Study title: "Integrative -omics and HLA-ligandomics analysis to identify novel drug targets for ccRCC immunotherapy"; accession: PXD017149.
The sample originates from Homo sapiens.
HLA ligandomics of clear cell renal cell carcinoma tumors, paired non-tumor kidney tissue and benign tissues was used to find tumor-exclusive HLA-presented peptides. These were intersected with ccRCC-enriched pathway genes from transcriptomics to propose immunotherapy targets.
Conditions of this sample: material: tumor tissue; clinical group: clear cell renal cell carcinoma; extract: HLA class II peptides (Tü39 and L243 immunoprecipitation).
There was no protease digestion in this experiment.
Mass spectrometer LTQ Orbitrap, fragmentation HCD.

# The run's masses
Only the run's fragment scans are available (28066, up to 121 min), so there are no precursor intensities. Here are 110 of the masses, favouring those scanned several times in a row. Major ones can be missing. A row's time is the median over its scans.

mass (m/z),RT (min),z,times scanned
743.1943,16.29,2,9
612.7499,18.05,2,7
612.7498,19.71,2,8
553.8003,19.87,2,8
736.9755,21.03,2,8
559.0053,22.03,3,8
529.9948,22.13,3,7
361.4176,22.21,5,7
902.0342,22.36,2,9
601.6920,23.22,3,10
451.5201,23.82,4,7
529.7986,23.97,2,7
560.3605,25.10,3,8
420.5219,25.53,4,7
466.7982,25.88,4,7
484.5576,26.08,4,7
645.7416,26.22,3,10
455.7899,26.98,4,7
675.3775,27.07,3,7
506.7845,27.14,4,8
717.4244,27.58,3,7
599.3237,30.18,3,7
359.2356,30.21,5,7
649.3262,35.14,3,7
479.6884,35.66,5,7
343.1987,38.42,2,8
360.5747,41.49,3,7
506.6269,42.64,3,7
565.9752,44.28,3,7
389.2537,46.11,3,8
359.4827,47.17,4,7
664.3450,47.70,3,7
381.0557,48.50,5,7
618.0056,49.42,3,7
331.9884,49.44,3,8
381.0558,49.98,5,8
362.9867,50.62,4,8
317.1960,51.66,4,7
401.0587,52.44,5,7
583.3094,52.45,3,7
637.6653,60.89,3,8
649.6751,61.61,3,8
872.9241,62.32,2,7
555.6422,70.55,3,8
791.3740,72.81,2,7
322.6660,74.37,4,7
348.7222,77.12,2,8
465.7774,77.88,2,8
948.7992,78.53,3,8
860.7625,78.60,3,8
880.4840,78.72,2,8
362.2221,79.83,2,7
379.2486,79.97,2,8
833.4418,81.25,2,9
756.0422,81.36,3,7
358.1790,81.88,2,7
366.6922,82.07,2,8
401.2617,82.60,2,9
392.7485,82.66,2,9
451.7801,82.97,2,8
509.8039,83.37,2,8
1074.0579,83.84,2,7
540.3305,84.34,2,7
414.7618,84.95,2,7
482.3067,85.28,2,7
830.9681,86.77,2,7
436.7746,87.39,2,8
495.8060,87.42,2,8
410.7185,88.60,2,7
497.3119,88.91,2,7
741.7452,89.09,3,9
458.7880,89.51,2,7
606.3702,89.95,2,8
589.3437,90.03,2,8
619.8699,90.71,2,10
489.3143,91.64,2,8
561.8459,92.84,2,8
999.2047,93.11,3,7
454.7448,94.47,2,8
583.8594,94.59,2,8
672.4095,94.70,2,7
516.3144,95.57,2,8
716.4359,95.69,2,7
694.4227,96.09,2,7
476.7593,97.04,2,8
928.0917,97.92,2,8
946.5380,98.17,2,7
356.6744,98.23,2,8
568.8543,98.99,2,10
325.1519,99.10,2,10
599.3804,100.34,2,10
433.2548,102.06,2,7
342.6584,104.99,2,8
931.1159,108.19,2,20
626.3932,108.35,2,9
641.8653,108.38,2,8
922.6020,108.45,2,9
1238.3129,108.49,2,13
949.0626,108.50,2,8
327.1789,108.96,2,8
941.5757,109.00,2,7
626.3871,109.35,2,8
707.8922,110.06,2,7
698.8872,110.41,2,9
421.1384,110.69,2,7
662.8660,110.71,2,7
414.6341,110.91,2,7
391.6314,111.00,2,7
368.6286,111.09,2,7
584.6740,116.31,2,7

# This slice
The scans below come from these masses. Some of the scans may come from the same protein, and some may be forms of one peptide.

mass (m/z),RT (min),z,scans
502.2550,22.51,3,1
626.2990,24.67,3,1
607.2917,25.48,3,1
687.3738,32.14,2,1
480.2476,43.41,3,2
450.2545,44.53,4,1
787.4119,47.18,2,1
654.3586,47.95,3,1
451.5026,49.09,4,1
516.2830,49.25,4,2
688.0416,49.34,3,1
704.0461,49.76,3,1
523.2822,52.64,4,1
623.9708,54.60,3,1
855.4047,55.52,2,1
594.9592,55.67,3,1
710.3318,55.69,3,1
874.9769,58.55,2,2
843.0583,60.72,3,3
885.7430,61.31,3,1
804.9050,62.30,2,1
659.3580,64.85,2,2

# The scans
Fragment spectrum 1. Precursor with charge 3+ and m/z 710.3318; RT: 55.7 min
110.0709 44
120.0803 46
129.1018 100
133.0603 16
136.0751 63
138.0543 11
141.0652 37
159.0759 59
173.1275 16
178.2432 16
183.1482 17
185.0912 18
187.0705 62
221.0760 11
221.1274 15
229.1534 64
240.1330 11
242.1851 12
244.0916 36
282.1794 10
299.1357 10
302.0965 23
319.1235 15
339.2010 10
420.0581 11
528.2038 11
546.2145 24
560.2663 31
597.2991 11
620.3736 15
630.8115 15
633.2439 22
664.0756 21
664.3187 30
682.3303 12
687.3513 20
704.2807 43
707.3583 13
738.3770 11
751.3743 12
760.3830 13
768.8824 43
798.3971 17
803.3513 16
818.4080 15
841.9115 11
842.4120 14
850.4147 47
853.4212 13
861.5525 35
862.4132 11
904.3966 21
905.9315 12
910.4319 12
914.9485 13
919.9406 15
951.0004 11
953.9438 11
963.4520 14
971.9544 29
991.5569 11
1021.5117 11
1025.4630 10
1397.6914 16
Putative peptide: GEDQYYLRVTTVASHTSDS
Posterior probability: 0.99
Other possibilities: nothing close
Source protein: Clusterin (CLU, P10909)
Peak annotations: 136.0751 [imm(Y)], 187.0705 [b2], 159.0759 [a2], 850.4147 [y15++], 110.0709 [imm(H)], 768.8824 [y14++], 704.2807 [y7], 244.0916 [DQ internal], 971.9544 [y17++], 546.2145 [y5], 302.0965 [b3], 633.2439 [y6], 904.3966 [y9], 687.3513 [y13++], 803.3513 [y8], 630.8115 [y12++], 963.4520 [y17-NH3++], 905.9315 [y16-NH3++], 221.0760 [y2], 528.2038 [y5-H2O], 1025.4630 [b8]

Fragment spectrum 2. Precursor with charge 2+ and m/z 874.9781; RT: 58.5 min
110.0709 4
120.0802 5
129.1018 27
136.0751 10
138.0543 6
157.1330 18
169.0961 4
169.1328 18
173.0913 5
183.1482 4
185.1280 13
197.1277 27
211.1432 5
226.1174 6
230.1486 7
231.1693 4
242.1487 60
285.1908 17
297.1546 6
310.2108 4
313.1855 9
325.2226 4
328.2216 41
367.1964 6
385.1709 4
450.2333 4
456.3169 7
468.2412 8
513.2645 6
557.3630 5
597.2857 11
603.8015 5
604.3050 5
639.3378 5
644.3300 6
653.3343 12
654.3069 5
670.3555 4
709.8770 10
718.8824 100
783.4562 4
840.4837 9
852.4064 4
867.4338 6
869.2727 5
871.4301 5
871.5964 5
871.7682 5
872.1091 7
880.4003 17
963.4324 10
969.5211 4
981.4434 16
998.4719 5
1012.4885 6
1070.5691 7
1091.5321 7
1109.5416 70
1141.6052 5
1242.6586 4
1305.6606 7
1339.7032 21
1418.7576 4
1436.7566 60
Putative peptide: AIGAPPTATEGPETKPVL
Posterior probability: 0.99
Other possibilities: nothing close
Source protein: Transcription intermediary factor 1-beta (TRIM28, Q13263)
Peak annotations: 718.8824 [y14++], 1436.7566 [y14], 242.1487 [b3], 328.2216 [y3], 197.1277 [PV internal], 1339.7032 [y13], 157.1330 [a2], 169.1328 [PV-CO internal], 285.1908 [a4], 185.1280 [b2], 597.2857 [PPTATE internal], 709.8770 [y14-H2O++], 313.1855 [b4], 840.4837 [y8], 468.2412 [PPTAT internal], 456.3169 [y4], 1070.5691 [y10], 230.1486 [TK internal], 367.1964 [APPT internal], 226.1174 [GAP internal], 557.3630 [y5], 1141.6052 [y11], 173.0913 [TA internal], 783.4562 [y7], 231.1693 [y2], 325.2226 [KPV internal], 385.1709 [TEGP internal], 670.3555 [y13++], 1242.6586 [y12], 169.0961 [AP internal], 969.5211 [y9], 1418.7576 [y14-H2O], 310.2108 [y3-H2O]

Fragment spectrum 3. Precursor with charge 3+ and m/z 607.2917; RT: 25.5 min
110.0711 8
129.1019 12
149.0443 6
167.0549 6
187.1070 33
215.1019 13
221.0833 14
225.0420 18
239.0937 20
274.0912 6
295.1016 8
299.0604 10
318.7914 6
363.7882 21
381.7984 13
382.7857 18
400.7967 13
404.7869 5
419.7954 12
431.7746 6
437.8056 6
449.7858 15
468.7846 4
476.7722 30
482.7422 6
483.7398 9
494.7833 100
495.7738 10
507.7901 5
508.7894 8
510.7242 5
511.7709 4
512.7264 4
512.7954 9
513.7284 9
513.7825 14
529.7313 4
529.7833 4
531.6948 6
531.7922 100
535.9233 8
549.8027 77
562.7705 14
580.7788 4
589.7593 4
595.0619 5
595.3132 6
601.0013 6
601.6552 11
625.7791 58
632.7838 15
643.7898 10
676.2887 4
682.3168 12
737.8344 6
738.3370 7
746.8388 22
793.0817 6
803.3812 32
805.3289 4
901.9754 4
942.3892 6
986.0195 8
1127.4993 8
Putative peptide: DVIEVHGKHEERQDE
Posterior probability: 0.99
Other possibilities: nothing close
Source protein: Alpha-crystallin B chain (CRYAB, P02511)
Peak annotations: 187.1070 [a2], 803.3812 [y13++], 746.8388 [y12++], 632.7838 [y10++], 215.1019 [b2], 682.3168 [y11++], 110.0711 [imm(H)], 535.9233 [y13+++], 1127.4993 [y9], 738.3370 [y12-H2O++ iso1], 942.3892 [y7], 737.8344 [y12-H2O++], 676.2887 [y5], 805.3289 [y6]

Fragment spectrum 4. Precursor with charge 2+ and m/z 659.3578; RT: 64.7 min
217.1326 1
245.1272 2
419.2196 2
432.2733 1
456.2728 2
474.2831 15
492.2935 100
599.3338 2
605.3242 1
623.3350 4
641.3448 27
Putative peptide: PFVLDKDGVSAAV
Posterior probability: 0.60
Other possibilities: anything else (confidence 0.40)
Source protein: Phosphopentomutase (PGM2, Q96G03), if the peptide is right
Peak annotations: 245.1272 [b2], 217.1326 [a2]

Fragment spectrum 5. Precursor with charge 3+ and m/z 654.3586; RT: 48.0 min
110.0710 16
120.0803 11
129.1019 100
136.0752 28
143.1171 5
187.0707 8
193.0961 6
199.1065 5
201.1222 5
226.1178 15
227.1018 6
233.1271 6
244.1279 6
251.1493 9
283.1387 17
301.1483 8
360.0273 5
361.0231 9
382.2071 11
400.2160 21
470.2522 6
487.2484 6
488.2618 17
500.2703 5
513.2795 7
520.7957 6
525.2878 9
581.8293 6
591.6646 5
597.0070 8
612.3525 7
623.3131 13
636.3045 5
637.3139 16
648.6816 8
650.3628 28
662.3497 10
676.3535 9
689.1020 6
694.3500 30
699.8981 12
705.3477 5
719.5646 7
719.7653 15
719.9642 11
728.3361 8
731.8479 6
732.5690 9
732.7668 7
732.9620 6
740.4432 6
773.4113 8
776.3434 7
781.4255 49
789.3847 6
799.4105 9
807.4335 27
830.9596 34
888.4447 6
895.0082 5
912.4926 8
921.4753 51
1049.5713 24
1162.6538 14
Putative peptide: GDKVYVHLKNLASRPYT
Posterior probability: 0.99
Other possibilities: nothing close
Source protein: Ceruloplasmin (CP, P00450)
Peak annotations: 921.4753 [y8], 781.4255 [y13++], 830.9596 [y14++], 694.3500 [y6], 650.3628 [y11++], 136.0752 [imm(Y)], 807.4335 [y7], 1049.5713 [y9], 400.2160 [b4], 283.1387 [b3-H2O], 110.0710 [imm(H)], 1162.6538 [y10], 623.3131 [y5], 699.8981 [y12++], 382.2071 [b4-H2O], 662.3497 [b6], 251.1493 [HL internal], 525.2878 [y9++], 799.4105 [b7], 301.1483 [b3], 648.6816 [precursor-NH3+++], 597.0070 [y15+++], 912.4926 [b8], 513.2795 [YVHL internal], 581.8293 [y10++], 244.1279 [DK internal], 520.7957 [b9++], 895.0082 [y15++]

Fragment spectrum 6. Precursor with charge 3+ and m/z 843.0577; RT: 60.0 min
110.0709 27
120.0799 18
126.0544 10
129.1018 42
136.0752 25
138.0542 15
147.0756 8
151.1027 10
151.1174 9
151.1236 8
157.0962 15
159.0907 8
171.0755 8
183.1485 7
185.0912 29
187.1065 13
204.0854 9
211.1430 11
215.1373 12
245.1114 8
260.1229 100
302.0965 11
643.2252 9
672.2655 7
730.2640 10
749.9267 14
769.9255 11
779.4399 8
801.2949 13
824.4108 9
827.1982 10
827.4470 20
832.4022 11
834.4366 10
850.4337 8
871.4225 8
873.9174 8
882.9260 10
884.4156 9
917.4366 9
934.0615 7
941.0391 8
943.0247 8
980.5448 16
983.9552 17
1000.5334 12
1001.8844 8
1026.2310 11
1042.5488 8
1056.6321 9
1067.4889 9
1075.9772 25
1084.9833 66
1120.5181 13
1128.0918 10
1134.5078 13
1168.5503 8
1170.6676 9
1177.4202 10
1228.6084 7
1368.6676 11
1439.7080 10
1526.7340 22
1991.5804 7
Putative peptide: EDQYYLRVTTVASHTSDSDVPSG
Posterior probability: 0.90
Other possibilities: nothing close
Source protein: Clusterin (CLU, P10909)
Peak annotations: 260.1229 [y3], 1084.9833 [b19++], 110.0709 [imm(H)], 1075.9772 [b19-H2O++], 136.0752 [imm(Y)], 1526.7340 [b13], 983.9552 [b17++], 1134.5078 [b20++], 832.4022 [b14++], 1368.6676 [b11], 882.9260 [b15++], 1439.7080 [b12], 917.4366 [b16-H2O++], 1168.5503 [b9], 873.9174 [b15-H2O++]

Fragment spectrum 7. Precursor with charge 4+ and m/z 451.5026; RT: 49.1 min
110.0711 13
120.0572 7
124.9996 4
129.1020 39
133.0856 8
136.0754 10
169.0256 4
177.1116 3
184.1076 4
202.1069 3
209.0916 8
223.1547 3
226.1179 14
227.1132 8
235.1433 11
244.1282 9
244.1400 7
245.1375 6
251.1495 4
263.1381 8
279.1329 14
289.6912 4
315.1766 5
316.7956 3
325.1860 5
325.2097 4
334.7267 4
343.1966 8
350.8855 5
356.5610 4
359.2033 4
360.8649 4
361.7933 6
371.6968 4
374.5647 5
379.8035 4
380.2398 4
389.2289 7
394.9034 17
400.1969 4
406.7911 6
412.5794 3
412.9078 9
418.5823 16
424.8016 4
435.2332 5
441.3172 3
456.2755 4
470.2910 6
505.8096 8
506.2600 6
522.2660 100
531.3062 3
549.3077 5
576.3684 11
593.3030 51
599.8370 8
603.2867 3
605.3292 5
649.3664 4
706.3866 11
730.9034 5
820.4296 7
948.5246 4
Putative peptide: DKVYVHLKNLASRPY
Posterior probability: 0.99
Other possibilities: nothing close
Source protein: Ceruloplasmin (CP, P00450)
Peak annotations: 522.2660 [y4], 593.3030 [y5], 226.1179 [b2-H2O], 279.1329 [y2], 110.0711 [imm(H)], 235.1433 [VY-CO internal], 706.3866 [y6], 136.0754 [imm(Y)], 244.1282 [b2], 599.8370 [y10++], 263.1381 [VY internal], 343.1966 [b3], 820.4296 [y7], 244.1400 [SR internal], 506.2600 [b4], 605.3292 [b5], 315.1766 [ASR internal], 325.1860 [b3-H2O], 549.3077 [b9++], 730.9034 [y12++], 435.2332 [y3], 251.1495 [HL internal], 400.1969 [YVH internal], 371.6968 [b6++], 948.5246 [y8], 649.3664 [y11++], 531.3062 [y9++], 223.1547 [HL-CO internal]

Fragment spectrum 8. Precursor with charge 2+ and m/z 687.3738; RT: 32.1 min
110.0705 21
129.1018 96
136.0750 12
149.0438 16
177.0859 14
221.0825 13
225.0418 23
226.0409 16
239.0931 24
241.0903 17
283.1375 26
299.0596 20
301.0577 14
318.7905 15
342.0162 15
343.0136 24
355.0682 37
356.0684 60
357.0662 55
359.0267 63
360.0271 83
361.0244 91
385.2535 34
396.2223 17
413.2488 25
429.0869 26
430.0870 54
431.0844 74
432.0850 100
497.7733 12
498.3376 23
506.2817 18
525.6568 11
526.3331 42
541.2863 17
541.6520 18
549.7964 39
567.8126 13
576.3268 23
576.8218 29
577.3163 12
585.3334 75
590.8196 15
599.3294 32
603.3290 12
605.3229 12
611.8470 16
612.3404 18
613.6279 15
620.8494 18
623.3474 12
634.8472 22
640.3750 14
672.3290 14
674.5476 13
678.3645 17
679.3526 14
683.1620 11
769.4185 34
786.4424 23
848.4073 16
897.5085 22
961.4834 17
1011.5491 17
Putative peptide: KGNILNEKNSVAS
Posterior probability: 0.99
Other possibilities: nothing close
Source protein: ADAM DEC1 (ADAMDEC1, O15204)
Peak annotations: 526.3331 [b5], 549.7964 [b10++], 385.2535 [a4], 769.4185 [b7], 599.3294 [b11++], 283.1375 [b3-NH3], 413.2488 [b4], 498.3376 [a5], 634.8472 [b12++], 897.5085 [b8], 506.2817 [b9++], 541.2863 [b10-NH3++], 678.3645 [precursor-H2O++], 1011.5491 [b9], 396.2223 [b4-NH3], 961.4834 [y9], 848.4073 [y8], 590.8196 [b11-NH3++], 640.3750 [b6], 177.0859 [y2], 605.3229 [y6], 497.7733 [b9-NH3++], 623.3474 [b6-NH3]

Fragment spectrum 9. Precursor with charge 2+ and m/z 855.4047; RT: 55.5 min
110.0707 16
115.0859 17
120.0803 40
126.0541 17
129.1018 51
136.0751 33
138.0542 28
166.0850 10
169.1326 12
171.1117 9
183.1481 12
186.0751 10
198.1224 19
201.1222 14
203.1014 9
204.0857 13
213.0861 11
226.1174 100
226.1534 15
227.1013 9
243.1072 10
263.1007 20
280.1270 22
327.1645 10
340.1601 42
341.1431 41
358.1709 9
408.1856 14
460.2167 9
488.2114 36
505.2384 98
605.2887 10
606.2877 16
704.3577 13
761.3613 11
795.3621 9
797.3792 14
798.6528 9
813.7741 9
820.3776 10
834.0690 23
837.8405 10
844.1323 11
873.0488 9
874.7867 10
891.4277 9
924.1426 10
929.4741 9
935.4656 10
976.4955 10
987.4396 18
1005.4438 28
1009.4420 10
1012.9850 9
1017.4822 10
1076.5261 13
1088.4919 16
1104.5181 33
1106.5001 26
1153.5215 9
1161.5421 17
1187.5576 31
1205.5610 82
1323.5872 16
Putative peptide: VPKDYTGEDVTPQNF
Posterior probability: 0.99
Other possibilities: nothing close
Source protein: Legumain (LGMN, Q99538)
Peak annotations: 226.1174 [PQ internal], 505.2384 [y4], 1205.5610 [b11], 340.1601 [PQN internal], 120.0803 [imm(F)], 488.2114 [y4-NH3], 136.0751 [imm(Y)], 1104.5181 [b10], 1187.5576 [b11-H2O], 1005.4438 [b9], 280.1270 [y2], 263.1007 [y2-NH3], 198.1224 [PQ-CO internal], 987.4396 [b9-H2O], 606.2877 [y5], 226.1534 [PK internal], 201.1222 [VT internal], 408.1856 [y3], 1076.5261 [a10], 704.3577 [b6], 169.1326 [a2], 605.2887 [PKDYT internal], 820.3776 [y7], 166.0850 [y1], 243.1072 [QN internal], 327.1645 [TPQ internal]

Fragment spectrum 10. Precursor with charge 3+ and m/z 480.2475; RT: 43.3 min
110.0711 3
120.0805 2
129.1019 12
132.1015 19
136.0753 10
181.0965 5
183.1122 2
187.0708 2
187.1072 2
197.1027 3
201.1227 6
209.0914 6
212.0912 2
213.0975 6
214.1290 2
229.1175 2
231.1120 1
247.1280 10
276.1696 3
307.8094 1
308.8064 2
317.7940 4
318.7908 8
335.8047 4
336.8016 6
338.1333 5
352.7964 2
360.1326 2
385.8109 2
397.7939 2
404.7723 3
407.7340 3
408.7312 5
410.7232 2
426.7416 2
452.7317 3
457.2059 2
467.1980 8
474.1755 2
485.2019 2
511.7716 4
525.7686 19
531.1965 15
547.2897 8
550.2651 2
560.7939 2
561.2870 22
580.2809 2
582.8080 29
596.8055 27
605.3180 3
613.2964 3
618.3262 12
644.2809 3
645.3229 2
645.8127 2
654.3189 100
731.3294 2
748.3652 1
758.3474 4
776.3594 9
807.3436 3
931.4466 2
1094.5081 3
Putative peptide: GRYSISRTEAADL
Posterior probability: 0.99
Other possibilities: nothing close
Source protein: CD44 antigen (CD44, P16070)
Peak annotations: 654.3189 [b12++], 596.8055 [b11++], 561.2870 [b10++], 132.1015 [y1], 525.7686 [b9++], 136.0753 [imm(Y)], 247.1280 [y2], 201.1227 [SI internal], 197.1027 [b2-NH3], 452.7317 [b8-NH3++], 229.1175 [y2-H2O], 214.1290 [b2], 183.1122 [SI-H2O internal], 410.7232 [b7++], 187.0708 [AD internal]

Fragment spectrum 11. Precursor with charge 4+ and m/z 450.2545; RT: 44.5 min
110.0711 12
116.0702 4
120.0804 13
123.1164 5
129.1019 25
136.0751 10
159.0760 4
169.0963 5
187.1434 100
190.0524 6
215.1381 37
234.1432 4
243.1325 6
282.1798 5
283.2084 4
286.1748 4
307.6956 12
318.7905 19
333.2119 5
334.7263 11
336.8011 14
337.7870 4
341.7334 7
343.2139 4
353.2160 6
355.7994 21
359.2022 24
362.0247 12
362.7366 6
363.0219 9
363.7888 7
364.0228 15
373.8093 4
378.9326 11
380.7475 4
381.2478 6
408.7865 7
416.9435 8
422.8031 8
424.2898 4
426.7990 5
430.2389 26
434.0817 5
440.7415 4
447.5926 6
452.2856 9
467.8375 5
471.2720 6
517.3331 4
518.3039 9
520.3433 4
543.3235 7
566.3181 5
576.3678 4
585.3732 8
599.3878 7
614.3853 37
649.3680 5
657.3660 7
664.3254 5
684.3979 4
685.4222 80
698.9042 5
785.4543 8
Putative peptide: TGDKVYVHLKNLASRP
Posterior probability: 0.99
Other possibilities: nothing close
Source protein: Ceruloplasmin (CP, P00450)
Peak annotations: 430.2389 [y4], 359.2022 [y3], 110.0711 [imm(H)], 136.0751 [imm(Y)], 518.3039 [y9++], 785.4543 [y7], 543.3235 [y5], 657.3660 [y6], 649.3680 [y11++], 664.3254 [b6], 698.9042 [y12++], 566.3181 [y15+++], 159.0760 [b2], 116.0702 [y1]

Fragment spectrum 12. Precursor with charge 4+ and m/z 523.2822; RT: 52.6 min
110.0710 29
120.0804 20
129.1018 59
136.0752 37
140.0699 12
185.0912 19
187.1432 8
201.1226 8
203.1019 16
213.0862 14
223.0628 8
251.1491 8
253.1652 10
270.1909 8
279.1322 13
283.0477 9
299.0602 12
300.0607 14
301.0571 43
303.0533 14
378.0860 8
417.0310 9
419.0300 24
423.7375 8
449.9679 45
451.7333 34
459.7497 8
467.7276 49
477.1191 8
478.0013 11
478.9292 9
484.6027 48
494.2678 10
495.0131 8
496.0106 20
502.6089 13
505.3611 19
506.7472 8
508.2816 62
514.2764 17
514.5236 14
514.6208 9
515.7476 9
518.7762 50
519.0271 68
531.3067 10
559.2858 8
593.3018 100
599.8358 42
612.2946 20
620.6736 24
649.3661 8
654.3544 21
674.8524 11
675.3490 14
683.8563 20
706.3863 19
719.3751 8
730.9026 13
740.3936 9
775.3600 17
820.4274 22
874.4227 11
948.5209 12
Compared with scan 7, the neutral mass is about 287.12 Da heavier. Shared peaks include scan 7's y5, y6, y7, y8, y9++, y10++, y11++ and y12++.
Putative peptide: ETGDKVYVHLKNLASRPY
Posterior probability: 0.99
Other possibilities: nothing close
Source protein: Ceruloplasmin (CP, P00450)
Peak annotations: 593.3018 [y5], 519.0271 [precursor-NH3++++], 518.7762 [precursor-H2O++++], 599.8358 [y10++], 136.0752 [imm(Y)], 110.0710 [imm(H)], 620.6736 [y16+++], 820.4274 [y7], 654.3544 [y17+++], 683.8563 [b12-H2O++], 612.2946 [b6-H2O], 706.3863 [y6], 775.3600 [b7-H2O], 203.1019 [a2], 213.0862 [b2-H2O], 279.1322 [y2], 730.9026 [y12++], 948.5209 [y8], 874.4227 [b8-H2O], 531.3067 [y9++], 740.3936 [b13-H2O++], 649.3661 [y11++], 251.1491 [HL internal]

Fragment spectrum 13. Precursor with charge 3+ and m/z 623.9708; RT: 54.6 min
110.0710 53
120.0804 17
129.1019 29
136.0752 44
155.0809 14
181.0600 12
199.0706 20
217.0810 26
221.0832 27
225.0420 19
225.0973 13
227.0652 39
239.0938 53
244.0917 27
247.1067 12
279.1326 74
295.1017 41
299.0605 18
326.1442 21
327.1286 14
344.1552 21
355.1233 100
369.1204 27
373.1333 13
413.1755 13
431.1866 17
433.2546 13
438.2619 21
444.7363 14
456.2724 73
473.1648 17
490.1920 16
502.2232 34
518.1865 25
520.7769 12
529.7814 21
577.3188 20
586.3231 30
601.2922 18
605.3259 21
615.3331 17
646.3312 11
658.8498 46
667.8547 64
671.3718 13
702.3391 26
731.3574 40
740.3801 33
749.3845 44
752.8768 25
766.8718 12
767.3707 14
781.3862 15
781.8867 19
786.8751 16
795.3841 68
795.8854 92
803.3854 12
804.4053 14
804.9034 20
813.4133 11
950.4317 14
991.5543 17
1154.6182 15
Putative peptide: EDQYYLRVTTVASHTS
Posterior probability: 0.99
Other possibilities: nothing close
Source protein: Clusterin (CLU, P10909)
Peak annotations: 355.1233 [b3-H2O], 667.8547 [y12++], 110.0710 [imm(H)], 658.8498 [y12-H2O++], 136.0752 [imm(Y)], 749.3845 [y13++], 227.0652 [b2-H2O], 502.2232 [y5], 740.3801 [y13-H2O++], 586.3231 [y11++], 244.0917 [DQ internal], 217.0810 [a2], 702.3391 [y7], 518.1865 [b4-H2O], 326.1442 [y3-H2O], 344.1552 [y3], 529.7814 [y10++], 577.3188 [y11-H2O++], 804.9034 [y14-NH3++], 601.2922 [y6], 431.1866 [y4], 1154.6182 [y11-NH3], 804.4053 [y14-H2O++], 950.4317 [b7-H2O], 225.0973 [SH internal], 433.2546 [YLR internal], 413.1755 [y4-H2O], 373.1333 [b3], 803.3854 [y8], 520.7769 [y10-H2O++], 813.4133 [y14++]

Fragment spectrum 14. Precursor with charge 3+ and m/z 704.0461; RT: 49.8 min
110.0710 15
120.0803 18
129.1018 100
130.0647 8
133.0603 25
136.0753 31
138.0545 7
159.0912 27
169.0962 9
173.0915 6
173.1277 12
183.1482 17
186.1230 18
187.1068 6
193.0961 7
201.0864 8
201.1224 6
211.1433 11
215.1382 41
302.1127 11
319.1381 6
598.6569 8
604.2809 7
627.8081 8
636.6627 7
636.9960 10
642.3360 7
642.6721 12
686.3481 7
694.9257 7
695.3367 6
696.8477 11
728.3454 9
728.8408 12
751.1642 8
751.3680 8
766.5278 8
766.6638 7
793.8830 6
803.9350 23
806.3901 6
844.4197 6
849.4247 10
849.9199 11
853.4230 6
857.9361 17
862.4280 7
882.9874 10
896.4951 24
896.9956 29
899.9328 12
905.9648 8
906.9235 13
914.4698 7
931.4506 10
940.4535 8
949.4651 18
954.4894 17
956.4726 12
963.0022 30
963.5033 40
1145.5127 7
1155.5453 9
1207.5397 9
Putative peptide: GKPIKLTQVEHRAGFEWN
Posterior probability: 0.90
Other possibilities: nothing close
Source protein: Pigment epithelium-derived factor (SERPINF1, P36955)
Peak annotations: 963.5033 [y16++ iso1], 963.0022 [y16++], 896.9956 [b16++ iso1], 159.0912 [imm(W)], 133.0603 [y1], 896.4951 [b16++], 186.1230 [b2], 120.0803 [imm(F)], 857.9361 [y14++], 954.4894 [y16-NH3++], 110.0710 [imm(H)], 728.8408 [y12-NH3++], 642.6721 [y16+++ iso1], 849.9199 [y14-NH3++ iso1], 302.1127 [y2-NH3], 849.4247 [y14-NH3++], 728.3454 [y12-H2O++], 169.0962 [b2-NH3], 905.9648 [y15-NH3++], 642.3360 [y16+++], 914.4698 [y15++], 1145.5127 [y9], 319.1381 [y2], 793.8830 [y13++]

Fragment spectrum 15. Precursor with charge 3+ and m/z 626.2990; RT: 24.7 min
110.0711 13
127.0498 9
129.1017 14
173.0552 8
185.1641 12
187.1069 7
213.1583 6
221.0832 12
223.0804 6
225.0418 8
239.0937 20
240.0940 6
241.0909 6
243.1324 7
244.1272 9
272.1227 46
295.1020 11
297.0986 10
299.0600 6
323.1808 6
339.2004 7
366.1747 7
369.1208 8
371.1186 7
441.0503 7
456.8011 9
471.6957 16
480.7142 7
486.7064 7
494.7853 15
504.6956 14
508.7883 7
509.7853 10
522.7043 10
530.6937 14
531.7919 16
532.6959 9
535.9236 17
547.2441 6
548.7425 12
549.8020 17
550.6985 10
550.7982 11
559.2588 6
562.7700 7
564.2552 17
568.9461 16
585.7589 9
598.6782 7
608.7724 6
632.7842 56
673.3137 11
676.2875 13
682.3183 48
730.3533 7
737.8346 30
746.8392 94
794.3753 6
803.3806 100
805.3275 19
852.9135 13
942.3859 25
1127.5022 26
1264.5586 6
Relative to scan 3, this peptide measures about 57.02 Da heavier. Shared peaks include scan 3's y6, y7, y9, y10++, y11++, y12++, y13++ and y13+++. Moved by the same mass: scan 3's b2 to 272.1227 (b3 here).
Putative peptide: GDVIEVHGKHEERQDE
Posterior probability: 0.99
Other possibilities: nothing close
Source protein: Alpha-crystallin B chain (CRYAB, P02511)
Peak annotations: 803.3806 [y13++], 746.8392 [y12++], 632.7842 [y10++], 682.3183 [y11++], 272.1227 [b3], 737.8346 [y12-H2O++], 1127.5022 [y9], 942.3859 [y7], 805.3275 [y6], 535.9236 [y13+++], 564.2552 [y9++], 471.6957 [y7++], 568.9461 [y14+++], 676.2875 [y5], 110.0711 [imm(H)], 852.9135 [y14++], 185.1641 [VI-CO internal], 673.3137 [y11-H2O++], 244.1272 [a3], 173.0552 [b2], 243.1324 [IE internal], 366.1747 [EVH internal], 547.2441 [y4], 794.3753 [y13-H2O++], 1264.5586 [y10], 323.1808 [HGK internal], 213.1583 [VI internal]

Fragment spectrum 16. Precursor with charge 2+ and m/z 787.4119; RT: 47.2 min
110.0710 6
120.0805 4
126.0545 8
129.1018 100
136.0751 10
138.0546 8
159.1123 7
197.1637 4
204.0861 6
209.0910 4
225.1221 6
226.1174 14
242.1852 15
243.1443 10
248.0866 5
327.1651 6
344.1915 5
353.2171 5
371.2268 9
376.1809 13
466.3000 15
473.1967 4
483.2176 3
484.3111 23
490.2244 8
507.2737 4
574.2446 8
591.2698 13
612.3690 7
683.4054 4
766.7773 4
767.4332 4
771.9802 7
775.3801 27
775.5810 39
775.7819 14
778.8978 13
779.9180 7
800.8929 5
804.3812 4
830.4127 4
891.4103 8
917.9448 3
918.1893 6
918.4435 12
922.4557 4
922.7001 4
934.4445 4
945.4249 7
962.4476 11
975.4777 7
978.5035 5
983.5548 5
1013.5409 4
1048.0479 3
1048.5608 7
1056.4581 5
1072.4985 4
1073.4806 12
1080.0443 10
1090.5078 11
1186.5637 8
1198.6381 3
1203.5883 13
Putative peptide: (ac)-SLKLQASNVTNKND
Posterior probability: 0.99
Other possibilities: nothing close
Source protein: RNA-binding protein Raly (RALY, Q9UKM9)
Peak annotations: 484.3111 [b4], 466.3000 [b4-H2O], 778.8978 [precursor-NH3++], 1203.5883 [y11], 591.2698 [y5], 376.1809 [y3], 1073.4806 [y10-NH3], 962.4476 [y9], 1090.5078 [y10], 371.2268 [b3], 1186.5637 [y11-NH3], 490.2244 [y4], 574.2446 [y5-NH3], 891.4103 [y8], 945.4249 [y9-NH3], 612.3690 [b5], 225.1221 [b2-H2O], 344.1915 [TNK internal], 353.2171 [b3-H2O], 983.5548 [b9], 248.0866 [y2], 473.1967 [y4-NH3], 683.4054 [b6], 804.3812 [y7], 1072.4985 [y10-H2O], 1198.6381 [b11]

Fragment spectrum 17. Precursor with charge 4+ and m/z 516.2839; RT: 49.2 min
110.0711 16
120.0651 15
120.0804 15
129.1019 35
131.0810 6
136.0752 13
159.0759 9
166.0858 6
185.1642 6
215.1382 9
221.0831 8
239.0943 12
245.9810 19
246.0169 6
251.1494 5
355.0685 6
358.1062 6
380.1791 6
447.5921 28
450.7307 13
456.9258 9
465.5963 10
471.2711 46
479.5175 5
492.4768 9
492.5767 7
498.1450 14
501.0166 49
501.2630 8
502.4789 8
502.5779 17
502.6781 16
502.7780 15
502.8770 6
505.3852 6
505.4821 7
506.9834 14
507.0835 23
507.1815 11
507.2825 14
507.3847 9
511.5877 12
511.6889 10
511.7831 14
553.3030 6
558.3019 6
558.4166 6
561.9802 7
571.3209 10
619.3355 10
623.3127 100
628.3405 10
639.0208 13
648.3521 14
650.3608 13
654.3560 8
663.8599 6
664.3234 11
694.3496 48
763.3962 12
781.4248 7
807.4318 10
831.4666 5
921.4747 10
Against scan 5, this peptide measures about 101.05 Da heavier. The peaks in common include that scan's y5, y6, y7, y8, y11++ and y13++. Moved by the same mass, divided by the ion's charge: that scan's b4 to 501.2630 (b5 here), b6 to 763.3962 (b7 here), b9++ to 571.3209 (b10++ here).
Putative peptide: TGDKVYVHLKNLASRPYT
Posterior probability: 0.99
Other possibilities: nothing close
Source protein: Ceruloplasmin (CP, P00450)
Peak annotations: 623.3127 [y5], 694.3496 [y6], 110.0711 [imm(H)], 120.0651 [y1], 648.3521 [b17+++], 511.7831 [precursor-H2O++++], 650.3608 [y11++], 450.7307 [b8++], 136.0752 [imm(Y)], 763.3962 [b7], 664.3234 [b6], 619.3355 [b11-H2O++], 571.3209 [b10++], 807.4318 [y7], 628.3405 [b11++], 921.4747 [y8], 159.0759 [b2], 456.9258 [b12+++], 501.2630 [b5], 654.3560 [y17+++], 781.4248 [y13++], 380.1791 [y3], 131.0810 [a2], 251.1494 [HL internal]

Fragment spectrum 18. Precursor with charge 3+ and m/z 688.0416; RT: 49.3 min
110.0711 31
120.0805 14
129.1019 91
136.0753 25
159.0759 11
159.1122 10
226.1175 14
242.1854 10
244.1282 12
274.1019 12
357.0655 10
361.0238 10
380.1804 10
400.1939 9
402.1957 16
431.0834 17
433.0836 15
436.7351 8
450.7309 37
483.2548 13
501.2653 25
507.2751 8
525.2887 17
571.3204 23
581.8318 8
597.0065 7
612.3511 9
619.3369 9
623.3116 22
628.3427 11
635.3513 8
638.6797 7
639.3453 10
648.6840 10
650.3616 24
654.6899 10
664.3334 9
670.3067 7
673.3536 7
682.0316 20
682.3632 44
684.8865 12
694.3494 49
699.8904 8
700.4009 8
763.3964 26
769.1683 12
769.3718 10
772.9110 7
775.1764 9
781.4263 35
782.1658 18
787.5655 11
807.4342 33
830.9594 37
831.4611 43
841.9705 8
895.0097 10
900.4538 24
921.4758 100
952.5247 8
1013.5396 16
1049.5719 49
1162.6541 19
Same neutral mass as scan 17, in a different charge state and at about the same time. The peaks in common include scan 17's b11++, y3, y5, y6, y7, y8, y11++ and y13++.
Putative peptide: TGDKVYVHLKNLASRPYT
Posterior probability: 0.99
Other possibilities: nothing close
Source protein: Ceruloplasmin (CP, P00450)
Peak annotations: 921.4758 [y8], 694.3494 [y6], 1049.5719 [y9], 682.3632 [precursor-NH3+++], 831.4611 [y14++ iso1], 450.7309 [b8++], 830.9594 [y14++], 781.4263 [y13++], 807.4342 [y7], 110.0711 [imm(H)], 763.3964 [b7], 136.0753 [imm(Y)], 501.2653 [b5], 900.4538 [b8], 650.3616 [y11++], 571.3204 [b10++], 623.3116 [y5], 682.0316 [precursor-H2O+++], 1162.6541 [y10], 525.2887 [y9++], 402.1957 [b4], 1013.5396 [b9], 483.2548 [b5-H2O], 274.1019 [b3], 684.8865 [b12++], 244.1282 [DK internal], 628.3427 [b11++], 159.0759 [b2], 895.0097 [y15++], 242.1854 [LK internal], 380.1804 [y3], 619.3369 [b11-H2O++], 400.1939 [YVH internal], 664.3334 [b6], 841.9705 [b15++], 581.8318 [y10++], 952.5247 [y16++], 507.2751 [b9++], 699.8904 [y12++], 635.3513 [y16+++], 597.0065 [y15+++], 772.9110 [y13-NH3++]

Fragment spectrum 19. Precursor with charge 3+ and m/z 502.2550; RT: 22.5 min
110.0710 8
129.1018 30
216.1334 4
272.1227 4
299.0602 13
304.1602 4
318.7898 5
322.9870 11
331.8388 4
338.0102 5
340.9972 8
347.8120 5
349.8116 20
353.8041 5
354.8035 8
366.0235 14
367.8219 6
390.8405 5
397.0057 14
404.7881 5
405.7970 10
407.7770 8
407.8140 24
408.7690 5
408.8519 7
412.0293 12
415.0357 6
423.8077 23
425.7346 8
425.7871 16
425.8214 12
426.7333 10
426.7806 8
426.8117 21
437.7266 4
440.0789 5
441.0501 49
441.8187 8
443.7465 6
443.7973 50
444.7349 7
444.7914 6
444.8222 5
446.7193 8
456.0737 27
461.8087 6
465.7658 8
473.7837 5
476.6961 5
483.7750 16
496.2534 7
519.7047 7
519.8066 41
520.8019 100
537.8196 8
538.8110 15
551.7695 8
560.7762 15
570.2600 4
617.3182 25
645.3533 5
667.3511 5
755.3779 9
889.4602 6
Against scan 15, this peptide measures about 372.13 Da lighter. Shared peaks include that scan's b3. Shifted by that mass, divided by the ion's charge: scan 15's y5 to 304.1602 (y2 here), y7 to 570.2600 (y4 here), y9 to 755.3779 (y6 here), y10++ to 446.7193 (y7++ here), y11++ to 496.2534 (y8++ here).
Putative peptide: GDVIEVHGKHEER
Posterior probability: 0.90
Other possibilities: nothing close
Source protein: Alpha-crystallin B chain (CRYAB, P02511)
Peak annotations: 617.3182 [y10++], 560.7762 [y9++], 755.3779 [y6], 446.7193 [y7++], 551.7695 [y9-H2O++], 110.0710 [imm(H)], 496.2534 [y8++], 304.1602 [y2], 570.2600 [y4], 272.1227 [b3]

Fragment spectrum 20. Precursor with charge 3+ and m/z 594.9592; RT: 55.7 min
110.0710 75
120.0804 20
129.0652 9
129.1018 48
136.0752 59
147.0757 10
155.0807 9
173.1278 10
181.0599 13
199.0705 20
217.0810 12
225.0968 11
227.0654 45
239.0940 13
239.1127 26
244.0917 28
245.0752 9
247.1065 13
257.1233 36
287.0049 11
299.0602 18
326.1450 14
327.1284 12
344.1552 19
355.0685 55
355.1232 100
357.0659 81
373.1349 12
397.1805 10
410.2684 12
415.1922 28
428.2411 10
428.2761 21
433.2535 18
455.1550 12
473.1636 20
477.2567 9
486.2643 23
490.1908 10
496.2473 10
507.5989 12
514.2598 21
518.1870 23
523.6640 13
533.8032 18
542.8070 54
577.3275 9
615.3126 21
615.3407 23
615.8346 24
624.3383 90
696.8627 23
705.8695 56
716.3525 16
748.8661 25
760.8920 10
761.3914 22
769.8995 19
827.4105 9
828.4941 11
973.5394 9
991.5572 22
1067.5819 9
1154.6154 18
Relative to scan 13, this peptide measures about 87.03 Da lighter. The peaks in common include that scan's b3. Shifted by that mass: scan 13's y3 to 257.1233 (y2 here), y4 to 344.1552 (y3 here), y5 to 415.1922 (y4 here), y6 to 514.2598 (y5 here), y7 to 615.3126 (y6 here).
Putative peptide: EDQYYLRVTTVASHT
Posterior probability: 0.99
Other possibilities: nothing close
Source protein: Clusterin (CLU, P10909)
Peak annotations: 355.1232 [b3-H2O], 624.3383 [y11++], 110.0710 [imm(H)], 136.0752 [imm(Y)], 705.8695 [y12++], 542.8070 [y10++], 227.0654 [b2-H2O], 257.1233 [y2], 244.0917 [DQ internal], 415.1922 [y4], 239.1127 [y2-H2O], 518.1870 [b4-H2O], 696.8627 [y12-H2O++], 486.2643 [y9++], 761.3914 [y13-NH3++], 514.2598 [y5], 615.3126 [y6], 344.1552 [y3], 769.8995 [y13++], 533.8032 [y10-H2O++], 433.2535 [YLR internal], 716.3525 [y7], 326.1450 [y3-H2O], 217.0810 [a2], 373.1349 [b3], 225.0968 [SH internal], 397.1805 [y4-H2O], 760.8920 [y13-H2O++], 496.2473 [y5-H2O], 827.4105 [y14++], 245.0752 [b2], 1067.5819 [y10-NH3], 477.2567 [y9-H2O++], 129.0652 [y2++]

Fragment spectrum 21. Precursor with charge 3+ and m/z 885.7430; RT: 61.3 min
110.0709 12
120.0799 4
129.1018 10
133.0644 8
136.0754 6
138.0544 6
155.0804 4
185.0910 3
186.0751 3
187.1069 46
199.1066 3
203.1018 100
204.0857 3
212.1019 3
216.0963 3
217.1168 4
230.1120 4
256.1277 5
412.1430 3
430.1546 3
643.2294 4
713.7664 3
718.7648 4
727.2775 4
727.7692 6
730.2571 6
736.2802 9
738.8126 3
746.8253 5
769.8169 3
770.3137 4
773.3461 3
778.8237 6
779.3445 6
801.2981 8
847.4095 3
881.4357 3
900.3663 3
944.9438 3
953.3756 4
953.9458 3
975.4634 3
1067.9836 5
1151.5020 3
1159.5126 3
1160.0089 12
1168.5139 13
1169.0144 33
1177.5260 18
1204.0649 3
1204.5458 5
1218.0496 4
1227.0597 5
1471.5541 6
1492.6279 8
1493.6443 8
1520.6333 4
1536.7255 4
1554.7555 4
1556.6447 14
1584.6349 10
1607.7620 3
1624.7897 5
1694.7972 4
Putative peptide: QGEDQYYLRVTTVASHTSDSDVPS
Posterior probability: 0.60
Other possibilities: anything else (confidence 0.40)
Source protein: Clusterin (CLU, P10909), if the peptide is right
Peak annotations: 203.1018 [y2], 1169.0144 [b21-NH3++], 1177.5260 [b21++], 1168.5139 [b21-H2O++], 110.0709 [imm(H)], 136.0754 [imm(Y)], 1067.9836 [b19-NH3++], 1227.0597 [b22++], 1624.7897 [b14], 1536.7255 [b13-NH3], 1218.0496 [b22-H2O++], 1694.7972 [b15-NH3], 1607.7620 [b14-NH3], 412.1430 [b4-H2O], 185.0910 [y2-H2O], 430.1546 [b4], 975.4634 [b17++], 847.4095 [b15-H2O++]

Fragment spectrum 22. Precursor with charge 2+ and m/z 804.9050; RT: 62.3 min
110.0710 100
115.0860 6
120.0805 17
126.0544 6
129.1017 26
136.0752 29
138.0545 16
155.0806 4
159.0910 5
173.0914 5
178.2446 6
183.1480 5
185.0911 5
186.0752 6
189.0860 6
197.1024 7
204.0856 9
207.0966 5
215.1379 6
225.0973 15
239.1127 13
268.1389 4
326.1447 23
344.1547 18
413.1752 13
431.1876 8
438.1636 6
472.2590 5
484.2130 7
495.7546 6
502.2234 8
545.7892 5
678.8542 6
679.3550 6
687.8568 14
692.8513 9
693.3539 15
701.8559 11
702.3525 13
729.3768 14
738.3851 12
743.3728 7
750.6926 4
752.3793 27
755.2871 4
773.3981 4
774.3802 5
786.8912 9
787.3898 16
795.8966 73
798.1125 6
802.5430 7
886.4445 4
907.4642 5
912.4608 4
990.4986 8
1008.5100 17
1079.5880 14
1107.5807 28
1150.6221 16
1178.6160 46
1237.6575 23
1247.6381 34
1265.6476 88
Compared with scan 13, the neutral mass is about 261.10 Da lighter. The peaks in common include that scan's y3, y4 and y5.
Putative peptide: (pyro)-QYYLRVTTVASHTS
Posterior probability: 0.99
Other possibilities: nothing close
Source protein: Clusterin (CLU, P10909)
Peak annotations: 110.0710 [imm(H)], 1265.6476 [b11], 795.8966 [precursor-H2O++], 1178.6160 [b10], 1247.6381 [b11-H2O], 136.0752 [imm(Y)], 1107.5807 [b9], 752.3793 [b13++], 326.1447 [y3-H2O], 1237.6575 [a11], 344.1547 [y3], 1008.5100 [b8], 1150.6221 [a10], 225.0973 [SH internal], 693.3539 [b12-H2O++ iso1], 1079.5880 [a9], 239.1127 [HT internal], 413.1752 [y4-H2O], 702.3525 [b12++ iso1], 701.8559 [b12++], 692.8513 [b12-H2O++], 502.2234 [y5], 990.4986 [b8-H2O], 431.1876 [y4], 197.1024 [SH-CO internal], 743.3728 [b13-H2O++], 484.2130 [y5-H2O], 495.7546 [b8-H2O++], 189.0860 [y2-H2O], 438.1636 [b3], 907.4642 [b7], 207.0966 [y2]

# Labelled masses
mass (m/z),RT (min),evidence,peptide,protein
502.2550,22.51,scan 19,GDVIEVHGKHEER,CRYAB
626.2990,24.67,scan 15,GDVIEVHGKHEERQDE,CRYAB
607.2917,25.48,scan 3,DVIEVHGKHEERQDE,CRYAB
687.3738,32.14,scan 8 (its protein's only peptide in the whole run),KGNILNEKNSVAS,ADAMDEC1 (rests on one peptide)
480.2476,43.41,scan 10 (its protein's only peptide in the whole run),GRYSISRTEAADL,CD44 (rests on one peptide)
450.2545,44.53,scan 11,TGDKVYVHLKNLASRP,CP
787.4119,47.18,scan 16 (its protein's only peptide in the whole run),(ac)-SLKLQASNVTNKND,RALY (rests on one peptide)
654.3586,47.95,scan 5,GDKVYVHLKNLASRPYT,CP
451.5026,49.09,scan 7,DKVYVHLKNLASRPY,CP
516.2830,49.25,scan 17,TGDKVYVHLKNLASRPYT,CP
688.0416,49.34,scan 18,TGDKVYVHLKNLASRPYT,CP
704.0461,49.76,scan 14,GKPIKLTQVEHRAGFEWN,SERPINF1
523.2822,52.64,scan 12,ETGDKVYVHLKNLASRPY,CP
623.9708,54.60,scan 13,EDQYYLRVTTVASHTS,CLU
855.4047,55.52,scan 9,VPKDYTGEDVTPQNF,LGMN
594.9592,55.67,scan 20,EDQYYLRVTTVASHT,CLU
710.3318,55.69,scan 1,GEDQYYLRVTTVASHTSDS,CLU
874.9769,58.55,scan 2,AIGAPPTATEGPETKPVL,TRIM28
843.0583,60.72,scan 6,EDQYYLRVTTVASHTSDSDVPSG,CLU
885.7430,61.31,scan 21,QGEDQYYLRVTTVASHTSDSDVPS (uncertain),"CLU, if the peptide is right"
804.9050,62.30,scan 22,(pyro)-QYYLRVTTVASHTS,CLU
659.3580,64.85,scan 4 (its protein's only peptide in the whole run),PFVLDKDGVSAAV (uncertain),"PGM2, if the peptide is right (rests on one peptide)"

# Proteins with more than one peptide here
- Scans 1, 6, 13, 20 and 22: 5 peptides of Clusterin (CLU, P10909). These scans cover residues 378-401 of its 449 residues. Scan 21 may belong here too.
- Scans 3, 15 and 19: 3 peptides of Alpha-crystallin B chain (CRYAB, P02511). These scans cover residues 95-110 of its 175 residues.
- Scans 5, 7, 11, 12, 17 and 18: 5 peptides of Ceruloplasmin (CP, P00450). These scans cover residues 100-118 of its 1065 residues.